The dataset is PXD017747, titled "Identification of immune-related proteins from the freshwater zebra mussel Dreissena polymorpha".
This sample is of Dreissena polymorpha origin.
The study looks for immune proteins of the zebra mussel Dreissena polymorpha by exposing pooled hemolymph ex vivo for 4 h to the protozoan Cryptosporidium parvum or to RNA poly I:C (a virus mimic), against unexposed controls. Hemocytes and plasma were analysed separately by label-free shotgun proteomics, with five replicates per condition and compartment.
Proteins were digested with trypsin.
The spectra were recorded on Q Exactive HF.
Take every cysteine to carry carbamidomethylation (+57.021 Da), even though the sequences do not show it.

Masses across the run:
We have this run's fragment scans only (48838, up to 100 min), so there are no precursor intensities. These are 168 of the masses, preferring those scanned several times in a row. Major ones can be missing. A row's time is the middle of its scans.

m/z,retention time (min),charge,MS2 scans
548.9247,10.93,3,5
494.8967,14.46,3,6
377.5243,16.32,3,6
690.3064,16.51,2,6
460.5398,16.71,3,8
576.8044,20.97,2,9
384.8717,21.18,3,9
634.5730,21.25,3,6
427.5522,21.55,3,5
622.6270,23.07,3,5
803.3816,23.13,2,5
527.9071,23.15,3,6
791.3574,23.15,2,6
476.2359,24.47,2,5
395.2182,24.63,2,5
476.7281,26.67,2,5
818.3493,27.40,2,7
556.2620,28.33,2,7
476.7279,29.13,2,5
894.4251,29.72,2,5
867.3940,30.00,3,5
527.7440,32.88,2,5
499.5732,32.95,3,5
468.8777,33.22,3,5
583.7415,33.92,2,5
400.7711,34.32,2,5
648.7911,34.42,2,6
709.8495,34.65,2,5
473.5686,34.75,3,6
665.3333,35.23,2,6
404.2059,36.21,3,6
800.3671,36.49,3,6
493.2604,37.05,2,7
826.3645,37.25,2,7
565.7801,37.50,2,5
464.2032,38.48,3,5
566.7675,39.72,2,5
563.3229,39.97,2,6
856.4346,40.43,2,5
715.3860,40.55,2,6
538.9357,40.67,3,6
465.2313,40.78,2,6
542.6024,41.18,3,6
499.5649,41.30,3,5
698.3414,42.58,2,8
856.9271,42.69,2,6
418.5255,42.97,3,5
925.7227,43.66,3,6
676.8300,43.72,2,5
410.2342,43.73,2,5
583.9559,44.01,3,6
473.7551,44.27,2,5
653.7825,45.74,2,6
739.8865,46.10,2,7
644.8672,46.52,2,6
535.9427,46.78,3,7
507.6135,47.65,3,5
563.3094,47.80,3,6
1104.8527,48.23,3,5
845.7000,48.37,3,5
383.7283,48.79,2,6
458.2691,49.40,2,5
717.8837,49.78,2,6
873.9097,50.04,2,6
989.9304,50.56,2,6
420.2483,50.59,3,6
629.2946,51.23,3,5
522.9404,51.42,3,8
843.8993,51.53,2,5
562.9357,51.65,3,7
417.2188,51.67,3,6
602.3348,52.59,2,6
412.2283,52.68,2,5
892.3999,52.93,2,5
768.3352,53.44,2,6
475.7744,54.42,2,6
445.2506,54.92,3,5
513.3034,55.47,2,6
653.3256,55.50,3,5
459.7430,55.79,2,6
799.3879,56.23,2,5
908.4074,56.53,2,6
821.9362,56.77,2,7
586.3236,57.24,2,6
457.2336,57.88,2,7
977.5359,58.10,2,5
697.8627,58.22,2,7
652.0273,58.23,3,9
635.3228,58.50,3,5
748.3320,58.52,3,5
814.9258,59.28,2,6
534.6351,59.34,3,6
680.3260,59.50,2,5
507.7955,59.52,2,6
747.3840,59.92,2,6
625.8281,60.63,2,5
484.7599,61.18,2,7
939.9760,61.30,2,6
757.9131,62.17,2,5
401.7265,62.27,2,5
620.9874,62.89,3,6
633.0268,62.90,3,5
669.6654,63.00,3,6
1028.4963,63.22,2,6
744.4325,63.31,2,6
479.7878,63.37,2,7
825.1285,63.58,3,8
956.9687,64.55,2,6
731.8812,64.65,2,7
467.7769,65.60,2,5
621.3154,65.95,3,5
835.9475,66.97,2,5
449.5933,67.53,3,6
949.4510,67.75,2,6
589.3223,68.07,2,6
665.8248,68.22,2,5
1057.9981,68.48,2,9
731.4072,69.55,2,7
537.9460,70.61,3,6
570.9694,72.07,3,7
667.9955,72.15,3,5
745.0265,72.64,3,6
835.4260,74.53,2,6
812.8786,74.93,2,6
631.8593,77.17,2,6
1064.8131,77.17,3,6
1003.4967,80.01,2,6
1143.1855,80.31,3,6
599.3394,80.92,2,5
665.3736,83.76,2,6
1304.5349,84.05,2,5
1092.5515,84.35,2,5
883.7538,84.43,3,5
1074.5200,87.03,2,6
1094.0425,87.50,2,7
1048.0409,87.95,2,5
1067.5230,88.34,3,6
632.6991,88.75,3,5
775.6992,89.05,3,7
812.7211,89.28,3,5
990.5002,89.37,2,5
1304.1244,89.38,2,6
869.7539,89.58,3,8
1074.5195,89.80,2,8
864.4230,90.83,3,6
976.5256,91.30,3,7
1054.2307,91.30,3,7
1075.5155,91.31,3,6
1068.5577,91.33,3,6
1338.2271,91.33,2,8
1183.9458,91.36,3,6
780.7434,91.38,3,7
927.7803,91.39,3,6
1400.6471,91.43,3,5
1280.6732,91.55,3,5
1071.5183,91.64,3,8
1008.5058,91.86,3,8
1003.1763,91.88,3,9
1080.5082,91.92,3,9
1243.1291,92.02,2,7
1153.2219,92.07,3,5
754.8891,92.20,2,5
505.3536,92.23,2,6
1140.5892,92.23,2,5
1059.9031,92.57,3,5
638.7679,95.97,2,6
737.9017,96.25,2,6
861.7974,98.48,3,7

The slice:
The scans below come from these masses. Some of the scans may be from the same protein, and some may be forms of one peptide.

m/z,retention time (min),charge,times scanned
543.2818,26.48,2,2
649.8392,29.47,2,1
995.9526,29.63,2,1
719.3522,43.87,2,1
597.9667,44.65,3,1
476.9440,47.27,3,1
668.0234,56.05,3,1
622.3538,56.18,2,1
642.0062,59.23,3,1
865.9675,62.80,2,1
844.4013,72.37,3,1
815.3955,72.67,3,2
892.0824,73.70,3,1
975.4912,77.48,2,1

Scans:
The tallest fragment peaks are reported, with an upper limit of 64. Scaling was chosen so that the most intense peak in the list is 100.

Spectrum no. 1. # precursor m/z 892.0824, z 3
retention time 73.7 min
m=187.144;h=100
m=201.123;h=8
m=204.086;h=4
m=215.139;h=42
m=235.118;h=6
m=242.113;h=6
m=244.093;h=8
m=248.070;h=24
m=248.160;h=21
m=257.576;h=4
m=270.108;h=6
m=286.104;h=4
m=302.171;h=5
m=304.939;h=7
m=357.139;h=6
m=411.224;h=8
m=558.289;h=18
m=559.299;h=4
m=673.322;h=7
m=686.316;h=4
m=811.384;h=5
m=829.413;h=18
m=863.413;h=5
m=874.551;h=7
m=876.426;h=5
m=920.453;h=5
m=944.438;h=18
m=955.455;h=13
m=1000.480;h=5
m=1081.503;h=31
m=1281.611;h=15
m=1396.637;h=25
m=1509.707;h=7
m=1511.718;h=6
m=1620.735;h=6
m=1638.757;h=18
Hits:
- TLSCSSEASIEIDSLHDGVDFYTK - near certain
Peak annotations: 187.14 (a2); 201.12 (internal LS); 215.14 (b2); 248.07 (internal SC); 248.16 (y2); 302.17 (b3); 411.22 (y3); 558.29 (y4); 673.32 (y5); 811.38 (y7-H2O); 829.41 (y7); 876.43 (y15++); 944.44 (y8); 955.46 (y17++); 1081.50 (y9); 1281.61 (y11); 1396.64 (y12); 1509.71 (y13); 1620.74 (y14-H2O); 1638.76 (y14)

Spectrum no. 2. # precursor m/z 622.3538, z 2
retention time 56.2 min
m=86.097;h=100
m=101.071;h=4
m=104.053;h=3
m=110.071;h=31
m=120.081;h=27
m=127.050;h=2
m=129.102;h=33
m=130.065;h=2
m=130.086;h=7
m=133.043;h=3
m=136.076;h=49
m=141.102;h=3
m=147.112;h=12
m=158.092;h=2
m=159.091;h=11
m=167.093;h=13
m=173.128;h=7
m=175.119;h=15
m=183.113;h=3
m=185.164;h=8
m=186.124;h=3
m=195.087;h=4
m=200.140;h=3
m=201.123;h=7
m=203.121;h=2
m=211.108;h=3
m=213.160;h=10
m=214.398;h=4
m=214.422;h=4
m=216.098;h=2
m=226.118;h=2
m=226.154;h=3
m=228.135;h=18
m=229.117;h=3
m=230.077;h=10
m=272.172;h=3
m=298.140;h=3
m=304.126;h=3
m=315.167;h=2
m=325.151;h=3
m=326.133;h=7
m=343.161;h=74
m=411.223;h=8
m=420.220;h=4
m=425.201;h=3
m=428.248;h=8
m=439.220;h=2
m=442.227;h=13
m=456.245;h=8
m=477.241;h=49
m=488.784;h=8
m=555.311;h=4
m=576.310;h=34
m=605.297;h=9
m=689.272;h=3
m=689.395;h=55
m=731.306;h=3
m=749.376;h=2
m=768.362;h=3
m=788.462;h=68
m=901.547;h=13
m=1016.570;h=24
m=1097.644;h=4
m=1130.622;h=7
Hits:
- INDIVLVGGSTR - near certain
Peak annotations: 86.10 (immonium L/I); 158.09 (y1-NH3); 175.12 (y1); 185.16 (internal IV-CO); 200.14 (a2); 201.12 (internal DI-CO); 211.11 (b2-NH3); 213.16 (internal IV); 228.14 (b2); 229.12 (internal DI); 230.08 (internal ND); 315.17 (a3); 325.15 (b3-H2O); 326.13 (b3-NH3); 343.16 (b3); 420.22 (y4); 428.25 (a4); 439.22 (b4-NH3); 442.23 (internal NDIV); 456.25 (b4); 477.24 (y5); 555.31 (b5); 576.31 (y6); 689.40 (y7); 788.46 (y8); 901.55 (y9); 1016.57 (y10); 1130.62 (y11)

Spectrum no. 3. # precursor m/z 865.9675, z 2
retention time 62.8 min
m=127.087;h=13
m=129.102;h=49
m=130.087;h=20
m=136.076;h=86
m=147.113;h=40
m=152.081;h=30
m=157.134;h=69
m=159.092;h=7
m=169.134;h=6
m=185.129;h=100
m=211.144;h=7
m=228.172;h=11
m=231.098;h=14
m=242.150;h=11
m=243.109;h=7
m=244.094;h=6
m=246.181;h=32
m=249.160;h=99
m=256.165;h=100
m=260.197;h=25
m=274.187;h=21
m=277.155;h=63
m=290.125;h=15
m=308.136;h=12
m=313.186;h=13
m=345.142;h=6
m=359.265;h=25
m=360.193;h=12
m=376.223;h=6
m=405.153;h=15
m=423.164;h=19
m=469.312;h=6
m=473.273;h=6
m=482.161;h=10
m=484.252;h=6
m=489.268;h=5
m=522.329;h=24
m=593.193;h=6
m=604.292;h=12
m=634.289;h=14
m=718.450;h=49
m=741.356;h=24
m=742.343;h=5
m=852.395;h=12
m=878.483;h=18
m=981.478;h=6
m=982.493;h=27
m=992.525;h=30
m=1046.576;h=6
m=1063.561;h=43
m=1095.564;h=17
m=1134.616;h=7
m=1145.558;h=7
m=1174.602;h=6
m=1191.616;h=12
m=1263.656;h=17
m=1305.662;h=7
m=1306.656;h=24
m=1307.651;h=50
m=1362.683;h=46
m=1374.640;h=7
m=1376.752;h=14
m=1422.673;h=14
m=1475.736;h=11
Hits:
- AIAIGNQANCPVYIVK - near certain
Peak annotations: 129.10 (y1-H2O); 130.09 (y1-NH3); 136.08 (immonium Y); 147.11 (y1); 157.13 (a2); 185.13 (b2); 228.17 (a3); 242.15 (internal AIG); 243.11 (internal NQ); 246.18 (y2); 249.16 (internal YI-CO); 256.17 (b3); 277.16 (internal YI); 359.27 (y3); 360.19 (internal PVY); 376.22 (internal VYI); 473.27 (internal PVYI); 522.33 (y4); 718.45 (y6); 878.48 (y7); 992.53 (y8); 1063.56 (y9); 1174.60 (y10-NH3); 1191.62 (y10); 1305.66 (y11); 1362.68 (y12)

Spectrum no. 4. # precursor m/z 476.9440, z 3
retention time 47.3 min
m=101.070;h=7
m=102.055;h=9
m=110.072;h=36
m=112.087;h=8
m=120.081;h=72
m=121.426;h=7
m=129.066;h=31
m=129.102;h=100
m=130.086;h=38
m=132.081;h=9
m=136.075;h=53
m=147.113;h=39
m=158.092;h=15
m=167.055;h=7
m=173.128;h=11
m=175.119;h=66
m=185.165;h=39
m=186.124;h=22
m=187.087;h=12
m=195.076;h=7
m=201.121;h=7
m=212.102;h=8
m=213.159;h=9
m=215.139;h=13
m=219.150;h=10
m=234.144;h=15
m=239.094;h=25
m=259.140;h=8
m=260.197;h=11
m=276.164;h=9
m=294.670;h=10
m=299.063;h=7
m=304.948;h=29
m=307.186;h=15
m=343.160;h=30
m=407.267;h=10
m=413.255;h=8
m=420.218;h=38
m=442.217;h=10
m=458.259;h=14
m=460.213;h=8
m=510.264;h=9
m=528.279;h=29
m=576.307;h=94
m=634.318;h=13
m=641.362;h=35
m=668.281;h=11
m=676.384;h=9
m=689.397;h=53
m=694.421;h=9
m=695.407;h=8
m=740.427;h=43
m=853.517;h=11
Relative to scan 2, this peptide measures about 185.12 Da heavier. Shared peaks include that scan's y1, y4, y6 and y7. Moved by the same mass: that scan's b2 to 413.26 (b4 here), b3 to 528.28 (b5 here), b4 to 641.36 (b6 here), b5 to 740.43 (b7 here).
Hits:
- GKINDIVLVGGSTR - near certain
Peak annotations: 112.09 (immonium R-NH3); 158.09 (y1-NH3); 175.12 (y1); 186.12 (b2); 259.14 (y2-NH3); 276.16 (y2); 343.16 (internal IND); 413.26 (b4); 420.22 (y4); 460.21 (y5-NH3); 510.26 (b5-H2O); 528.28 (b5); 576.31 (y6); 641.36 (b6); 689.40 (y7); 740.43 (b7); 853.52 (b8)

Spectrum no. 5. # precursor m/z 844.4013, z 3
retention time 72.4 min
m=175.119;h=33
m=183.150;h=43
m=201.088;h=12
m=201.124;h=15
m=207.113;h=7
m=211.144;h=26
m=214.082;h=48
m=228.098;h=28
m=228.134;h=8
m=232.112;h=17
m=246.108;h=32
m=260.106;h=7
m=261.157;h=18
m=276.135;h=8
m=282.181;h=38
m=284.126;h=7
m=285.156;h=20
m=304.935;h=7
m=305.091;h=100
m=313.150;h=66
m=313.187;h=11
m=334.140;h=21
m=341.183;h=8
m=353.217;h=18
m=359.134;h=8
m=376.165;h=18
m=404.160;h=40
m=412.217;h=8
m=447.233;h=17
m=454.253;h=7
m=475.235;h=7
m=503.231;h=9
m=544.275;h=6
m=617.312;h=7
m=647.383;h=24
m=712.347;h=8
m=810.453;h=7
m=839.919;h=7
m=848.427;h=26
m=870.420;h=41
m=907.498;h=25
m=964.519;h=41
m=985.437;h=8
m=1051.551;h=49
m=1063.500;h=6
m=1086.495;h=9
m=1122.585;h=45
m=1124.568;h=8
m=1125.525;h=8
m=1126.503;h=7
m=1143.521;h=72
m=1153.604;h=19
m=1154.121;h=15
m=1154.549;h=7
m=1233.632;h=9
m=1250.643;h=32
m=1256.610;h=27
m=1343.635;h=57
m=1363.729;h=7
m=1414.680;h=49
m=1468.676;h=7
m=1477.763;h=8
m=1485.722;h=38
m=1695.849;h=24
Hits:
- SGCVVFGEPIAASLGTDGTHQWNK - near certain
Peak annotations: 183.15 (internal PI-CO); 201.12 (internal SL); 211.14 (internal PI); 232.11 (internal CV-CO); 260.11 (internal CV); 261.16 (y2); 282.18 (internal PIA); 284.13 (internal GEP); 305.09 (b3); 334.14 (internal FGE); 353.22 (internal PIAA); 376.17 (a4); 404.16 (b4); 447.23 (y3); 475.24 (a5); 503.23 (b5); 712.35 (y5); 839.92 (y16-NH3++); 848.43 (y16++); 870.42 (y7); 985.44 (y8); 1086.50 (y9); 1125.53 (y10-H2O); 1126.50 (y10-NH3); 1143.52 (y10); 1256.61 (y11); 1343.64 (y12); 1414.68 (y13); 1468.68 (y14-NH3); 1485.72 (y14); 1695.85 (y16)

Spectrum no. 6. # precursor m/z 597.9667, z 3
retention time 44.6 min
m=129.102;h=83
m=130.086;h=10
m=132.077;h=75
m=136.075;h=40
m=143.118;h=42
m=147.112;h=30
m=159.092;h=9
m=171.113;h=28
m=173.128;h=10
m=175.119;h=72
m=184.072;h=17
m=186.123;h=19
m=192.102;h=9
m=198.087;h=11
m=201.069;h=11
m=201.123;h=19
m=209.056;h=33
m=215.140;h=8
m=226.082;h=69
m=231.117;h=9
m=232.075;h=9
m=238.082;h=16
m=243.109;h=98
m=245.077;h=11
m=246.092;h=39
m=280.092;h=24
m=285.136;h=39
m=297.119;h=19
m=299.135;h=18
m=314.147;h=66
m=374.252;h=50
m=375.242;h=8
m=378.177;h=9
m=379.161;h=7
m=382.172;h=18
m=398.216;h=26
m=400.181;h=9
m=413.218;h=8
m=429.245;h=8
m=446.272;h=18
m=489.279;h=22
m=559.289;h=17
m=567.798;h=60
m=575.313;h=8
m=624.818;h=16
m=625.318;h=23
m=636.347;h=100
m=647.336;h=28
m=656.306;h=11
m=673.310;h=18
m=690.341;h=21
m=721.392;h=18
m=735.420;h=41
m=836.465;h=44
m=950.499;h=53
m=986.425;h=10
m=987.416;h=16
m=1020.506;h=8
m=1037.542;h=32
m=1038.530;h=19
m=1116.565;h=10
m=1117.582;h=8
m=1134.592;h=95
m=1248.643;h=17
Hits:
- NQAVMNPSNTVFDAKR - near certain
Peak annotations: 143.12 (internal AV-CO); 171.11 (internal AV); 173.13 (internal TV-CO); 175.12 (y1); 201.12 (internal TV); 226.08 (b2-NH3); 231.12 (internal VM); 243.11 (b2); 246.09 (internal MN); 297.12 (b3-NH3); 299.14 (internal NPS); 314.15 (b3); 374.25 (y3); 400.18 (internal PSNT); 413.22 (b4); 489.28 (y4); 559.29 (y10-NH3++); 567.80 (y10++); 624.82 (y11++); 625.32 (y11++ isotope); 636.35 (y5); 690.34 (y12++); 735.42 (y6); 836.47 (y7); 950.50 (y8); 1020.51 (y9-NH3); 1037.54 (y9); 1134.59 (y10); 1248.64 (y11)

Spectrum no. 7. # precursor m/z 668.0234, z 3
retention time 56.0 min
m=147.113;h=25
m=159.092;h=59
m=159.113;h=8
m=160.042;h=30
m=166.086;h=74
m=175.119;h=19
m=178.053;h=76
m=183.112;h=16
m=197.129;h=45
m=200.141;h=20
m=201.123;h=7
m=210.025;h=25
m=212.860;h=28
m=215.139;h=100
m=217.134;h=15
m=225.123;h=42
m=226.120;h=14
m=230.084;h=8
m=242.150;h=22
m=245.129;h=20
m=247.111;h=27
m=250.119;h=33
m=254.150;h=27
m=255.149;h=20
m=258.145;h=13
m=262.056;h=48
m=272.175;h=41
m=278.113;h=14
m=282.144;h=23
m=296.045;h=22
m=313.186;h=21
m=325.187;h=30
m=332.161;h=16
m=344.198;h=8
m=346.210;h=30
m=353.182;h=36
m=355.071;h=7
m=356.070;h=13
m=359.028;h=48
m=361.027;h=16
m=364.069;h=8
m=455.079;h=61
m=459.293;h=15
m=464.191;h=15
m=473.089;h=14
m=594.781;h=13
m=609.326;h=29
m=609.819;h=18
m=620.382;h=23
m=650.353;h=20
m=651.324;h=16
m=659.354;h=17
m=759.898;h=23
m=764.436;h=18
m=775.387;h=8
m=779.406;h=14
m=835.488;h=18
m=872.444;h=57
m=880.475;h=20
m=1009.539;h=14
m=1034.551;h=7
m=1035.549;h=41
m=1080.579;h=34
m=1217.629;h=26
Hits:
- ELGALAMVHAENGHLIAQK - very likely
Peak annotations: 147.11 (y1); 215.14 (a2); 225.12 (b2-H2O); 242.15 (internal LGA); 258.15 (y2-NH3); 282.14 (b3-H2O); 313.19 (internal IAQ); 346.21 (y3); 353.18 (b4-H2O); 459.29 (y4); 609.33 (y11++); 650.35 (y12-NH3++); 759.90 (y14++); 880.48 (y17++); 1009.54 (y9); 1080.58 (y10); 1217.63 (y11)

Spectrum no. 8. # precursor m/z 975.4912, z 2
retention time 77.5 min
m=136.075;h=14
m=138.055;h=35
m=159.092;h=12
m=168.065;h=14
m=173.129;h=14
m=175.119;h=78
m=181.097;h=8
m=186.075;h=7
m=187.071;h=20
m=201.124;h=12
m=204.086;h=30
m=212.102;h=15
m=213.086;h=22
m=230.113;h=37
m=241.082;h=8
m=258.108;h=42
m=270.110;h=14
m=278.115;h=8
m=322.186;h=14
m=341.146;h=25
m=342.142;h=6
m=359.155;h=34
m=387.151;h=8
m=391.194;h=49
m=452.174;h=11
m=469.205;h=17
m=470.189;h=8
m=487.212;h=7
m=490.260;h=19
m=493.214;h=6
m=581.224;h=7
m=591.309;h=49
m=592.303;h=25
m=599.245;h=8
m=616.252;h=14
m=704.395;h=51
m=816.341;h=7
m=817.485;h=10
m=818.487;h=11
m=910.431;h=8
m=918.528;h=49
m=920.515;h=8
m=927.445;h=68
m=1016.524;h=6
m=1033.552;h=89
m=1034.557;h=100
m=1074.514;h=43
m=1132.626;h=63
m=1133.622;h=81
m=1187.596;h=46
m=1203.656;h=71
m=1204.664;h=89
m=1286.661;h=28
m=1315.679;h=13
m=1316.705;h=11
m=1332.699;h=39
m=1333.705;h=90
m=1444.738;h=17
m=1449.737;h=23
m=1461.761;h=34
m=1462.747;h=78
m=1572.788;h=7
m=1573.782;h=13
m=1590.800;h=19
Hits:
- GLPTMYVLFPGEQHGFR at M+1 - very likely
Peak annotations: 136.08 (immonium Y); 175.12 (y1); 322.19 (y2); 927.45 (y8); 1074.51 (y9); 1187.60 (y10); 1286.66 (y11); 1449.74 (y12)

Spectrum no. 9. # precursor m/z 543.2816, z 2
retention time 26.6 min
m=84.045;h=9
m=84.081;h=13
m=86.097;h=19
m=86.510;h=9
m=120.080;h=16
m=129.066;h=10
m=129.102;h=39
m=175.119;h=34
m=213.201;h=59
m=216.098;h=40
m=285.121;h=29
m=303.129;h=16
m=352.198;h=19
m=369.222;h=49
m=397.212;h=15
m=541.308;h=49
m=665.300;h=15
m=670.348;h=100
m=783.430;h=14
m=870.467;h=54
Hits:
- TNSIETAPPR - near certain
Peak annotations: 84.05 (immonium E-H2O); 86.10 (immonium L/I); 175.12 (y1); 216.10 (b2); 285.12 (b3-H2O); 303.13 (b3); 352.20 (y3-NH3); 369.22 (y3); 541.31 (y5); 670.35 (y6); 783.43 (y7); 870.47 (y8)

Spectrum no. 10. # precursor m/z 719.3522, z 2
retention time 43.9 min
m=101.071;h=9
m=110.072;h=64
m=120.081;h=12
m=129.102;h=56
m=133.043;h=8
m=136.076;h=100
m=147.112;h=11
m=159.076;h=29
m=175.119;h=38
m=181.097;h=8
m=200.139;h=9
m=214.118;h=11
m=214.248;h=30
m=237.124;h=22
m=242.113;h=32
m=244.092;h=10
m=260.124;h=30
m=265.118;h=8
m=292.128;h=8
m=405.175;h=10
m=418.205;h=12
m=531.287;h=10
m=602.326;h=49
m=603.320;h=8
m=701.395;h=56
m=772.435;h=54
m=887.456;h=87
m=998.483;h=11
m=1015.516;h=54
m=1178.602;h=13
Hits:
- TGTYQDAVALNER - near certain
Peak annotations: 101.07 (immonium Q); 136.08 (immonium Y); 159.08 (b2); 175.12 (y1); 237.12 (internal TY-CO); 242.11 (b3-H2O); 244.09 (internal QD); 260.12 (b3); 265.12 (internal TY); 292.13 (internal YQ); 405.18 (b4-H2O); 418.21 (y3); 531.29 (y4); 602.33 (y5); 701.40 (y6); 772.44 (y7); 887.46 (y8); 998.48 (y9-NH3); 1015.52 (y9)

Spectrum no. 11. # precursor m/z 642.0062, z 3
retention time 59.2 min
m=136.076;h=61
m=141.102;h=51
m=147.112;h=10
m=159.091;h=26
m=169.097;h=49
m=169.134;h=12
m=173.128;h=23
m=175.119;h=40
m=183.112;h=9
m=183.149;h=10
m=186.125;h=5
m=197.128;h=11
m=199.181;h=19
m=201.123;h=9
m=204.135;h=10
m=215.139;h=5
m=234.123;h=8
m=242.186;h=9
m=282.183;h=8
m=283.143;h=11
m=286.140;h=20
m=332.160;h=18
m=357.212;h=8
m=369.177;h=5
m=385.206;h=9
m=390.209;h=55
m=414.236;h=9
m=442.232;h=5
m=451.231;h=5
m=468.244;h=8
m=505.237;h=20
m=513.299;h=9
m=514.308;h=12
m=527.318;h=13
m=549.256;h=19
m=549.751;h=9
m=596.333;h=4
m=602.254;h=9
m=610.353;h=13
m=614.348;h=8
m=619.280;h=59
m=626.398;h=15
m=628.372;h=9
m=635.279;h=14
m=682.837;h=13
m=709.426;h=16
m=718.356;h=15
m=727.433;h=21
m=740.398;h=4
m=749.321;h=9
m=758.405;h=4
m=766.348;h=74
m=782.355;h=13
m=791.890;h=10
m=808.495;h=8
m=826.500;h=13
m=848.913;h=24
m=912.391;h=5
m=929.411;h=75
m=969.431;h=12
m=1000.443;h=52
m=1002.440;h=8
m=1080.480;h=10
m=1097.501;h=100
Hits:
- IKDAVVTVPAYFNDSQR at M+1 - near certain
Peak annotations: 136.08 (immonium Y); 141.10 (internal PA-CO); 169.10 (internal PA); 169.13 (internal VP-CO); 173.13 (internal VT-CO); 175.12 (y1); 183.11 (internal VT-H2O); 197.13 (internal VP); 201.12 (internal VT); 242.19 (b2); 286.14 (internal DAV); 332.16 (internal PAY); 357.21 (b3); 385.21 (internal DAVV); 390.21 (y3); 414.24 (internal KDAV); 505.24 (y4); 527.32 (b5); 549.26 (y9++); 602.25 (y5-NH3); 619.28 (y5); 709.43 (b7-H2O); 727.43 (b7); 749.32 (y6-NH3); 766.35 (y6); 808.50 (b8-H2O); 826.50 (b8); 912.39 (y7-NH3); 929.41 (y7); 1000.44 (y8); 1080.48 (y9-NH3); 1097.50 (y9)

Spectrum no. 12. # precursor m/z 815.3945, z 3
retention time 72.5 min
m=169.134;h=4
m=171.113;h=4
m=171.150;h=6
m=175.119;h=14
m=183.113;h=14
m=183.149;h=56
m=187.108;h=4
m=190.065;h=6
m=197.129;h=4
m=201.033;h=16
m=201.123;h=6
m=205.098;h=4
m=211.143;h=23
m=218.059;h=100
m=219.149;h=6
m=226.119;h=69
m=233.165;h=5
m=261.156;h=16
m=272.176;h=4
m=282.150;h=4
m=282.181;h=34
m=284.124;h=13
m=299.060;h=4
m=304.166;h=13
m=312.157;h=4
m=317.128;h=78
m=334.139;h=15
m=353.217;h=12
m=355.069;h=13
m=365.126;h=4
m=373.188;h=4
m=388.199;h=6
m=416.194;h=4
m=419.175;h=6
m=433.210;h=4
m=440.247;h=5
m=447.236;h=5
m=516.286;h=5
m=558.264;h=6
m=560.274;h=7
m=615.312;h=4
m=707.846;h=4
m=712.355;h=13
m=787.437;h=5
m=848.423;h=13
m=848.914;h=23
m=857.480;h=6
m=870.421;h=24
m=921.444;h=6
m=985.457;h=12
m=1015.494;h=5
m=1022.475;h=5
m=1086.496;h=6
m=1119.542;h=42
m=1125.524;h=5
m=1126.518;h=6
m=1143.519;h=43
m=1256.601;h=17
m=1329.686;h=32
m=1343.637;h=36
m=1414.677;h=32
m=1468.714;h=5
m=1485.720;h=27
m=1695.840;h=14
Compared with scan 5, the neutral mass is about 87.02 Da lighter. Shared peaks include scan 5's y9, y10, y11, y12, y13, y14, y16 and y16++.
Hits:
- GCVVFGEPIAASLGTDGTHQWNK - near certain
Peak annotations: 171.11 (internal LG); 183.11 (internal SL-H2O); 183.15 (internal PI-CO); 190.07 (a2); 201.12 (internal SL); 205.10 (internal FG); 211.14 (internal PI); 218.06 (b2); 261.16 (y2); 282.18 (internal PIA); 284.12 (internal GEP); 304.17 (internal VFG); 317.13 (b3); 334.14 (internal FGE); 353.22 (internal PIAA); 388.20 (a4); 416.19 (b4); 433.21 (internal VFGE); 447.24 (y3); 558.26 (y4-NH3); 707.85 (y13++); 712.36 (y5); 848.42 (y16++); 870.42 (y7); 985.46 (y8); 1086.50 (y9); 1125.52 (y10-H2O); 1126.52 (y10-H2O isotope); 1143.52 (y10); 1256.60 (y11); 1343.64 (y12); 1414.68 (y13); 1485.72 (y14); 1695.84 (y16)

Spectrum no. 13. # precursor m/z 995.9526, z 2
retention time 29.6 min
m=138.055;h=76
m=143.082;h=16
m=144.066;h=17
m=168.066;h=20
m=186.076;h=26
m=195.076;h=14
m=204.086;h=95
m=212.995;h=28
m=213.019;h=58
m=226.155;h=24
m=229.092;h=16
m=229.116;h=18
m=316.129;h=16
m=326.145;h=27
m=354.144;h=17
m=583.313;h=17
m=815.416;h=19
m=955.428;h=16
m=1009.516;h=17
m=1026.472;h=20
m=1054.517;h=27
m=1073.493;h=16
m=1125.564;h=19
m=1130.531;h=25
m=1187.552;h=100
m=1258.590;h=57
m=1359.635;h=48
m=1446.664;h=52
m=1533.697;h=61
Hits:
- AAGGNSSSTAGGGSGGPKVEEVD - very likely
Peak annotations: 143.08 (b2); 226.16 (internal PK); 229.09 (internal GGN); 229.12 (internal VE); 354.14 (b5-NH3); 815.42 (y7); 1130.53 (y12); 1187.55 (y13); 1258.59 (y14); 1359.64 (y15); 1446.66 (y16); 1533.70 (y17)

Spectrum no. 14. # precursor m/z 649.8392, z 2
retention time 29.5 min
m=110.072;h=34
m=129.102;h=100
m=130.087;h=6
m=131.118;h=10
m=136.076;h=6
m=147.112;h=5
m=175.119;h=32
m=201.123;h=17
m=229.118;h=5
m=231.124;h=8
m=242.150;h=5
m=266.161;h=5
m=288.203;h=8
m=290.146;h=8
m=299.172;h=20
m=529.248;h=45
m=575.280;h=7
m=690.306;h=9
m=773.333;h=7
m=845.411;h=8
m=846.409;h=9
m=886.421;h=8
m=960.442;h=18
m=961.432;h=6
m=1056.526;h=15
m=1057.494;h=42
Hits:
- KIPNGVN[Deamidated]GVEDR - very likely
- KIPN[Deamidated]GVNGVEDR - long shot
Peak annotations under the best match: 175.12 (y1); 290.15 (y2); 529.25 (y10++); 575.28 (y5); 690.31 (y6); 960.44 (y9); 1057.49 (y10)

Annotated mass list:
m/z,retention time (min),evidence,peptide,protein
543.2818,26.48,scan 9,TNSIETAPPR,dihydropyrimidinase (A0A9D4MVN4)
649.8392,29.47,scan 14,KIPNGVN[Deamidated]GVEDR (site uncertain),dihydropyrimidinase (A0A9D4MVN4)
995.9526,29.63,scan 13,AAGGNSSSTAGGGSGGPKVEEVD,Heat shock protein 70 (A0A9D4K8H8)
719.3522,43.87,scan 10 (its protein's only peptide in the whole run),TGTYQDAVALNER,Caspase-3 (A0A9D4LRI7) (rests on one peptide)
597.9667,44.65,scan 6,NQAVMNPSNTVFDAKR,Heat shock protein 70 (A0A9D4K8H8)
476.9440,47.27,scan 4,GKINDIVLVGGSTR,Heat shock protein 70 (A0A9D4K8H8)
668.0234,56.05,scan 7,ELGALAMVHAENGHLIAQK,dihydropyrimidinase (A0A9D4MVN4)
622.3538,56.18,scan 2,INDIVLVGGSTR,Heat shock protein 70 (A0A9D4K8H8)
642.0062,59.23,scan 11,IKDAVVTVPAYFNDSQR at M+1,Heat shock protein 70 (A0A9D4K8H8)
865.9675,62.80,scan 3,AIAIGNQANCPVYIVK,dihydropyrimidinase (A0A9D4MVN4)
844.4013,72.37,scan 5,SGCVVFGEPIAASLGTDGTHQWNK,dihydropyrimidinase (A0A9D4MVN4)
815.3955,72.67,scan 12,GCVVFGEPIAASLGTDGTHQWNK,dihydropyrimidinase (A0A9D4MVN4)
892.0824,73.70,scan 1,TLSCSSEASIEIDSLHDGVDFYTK,Heat shock protein 70 (A0A9D4K8H8)
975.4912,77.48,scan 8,GLPTMYVLFPGEQHGFR at M+1,Peptidase S9 prolyl oligopeptidase catalytic domain-containing protein (A0A9D4R4M7)

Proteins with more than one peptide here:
- Scans 1, 2, 4, 6, 11 and 13: 6 peptides of Heat shock protein 70 (DPMN_108424, A0A9D4K8H8). These scans cover residues 54-69, 136-152, 271-294, 327-340 and 609-631 of its 631 residues.
- Scans 3, 5, 7, 9, 12 and 14: 6 peptides of dihydropyrimidinase (DPMN_006551, A0A9D4MVN4). These scans cover residues 180-198, 229-244, 260-283, 340-351 and 498-507 of its 574 residues.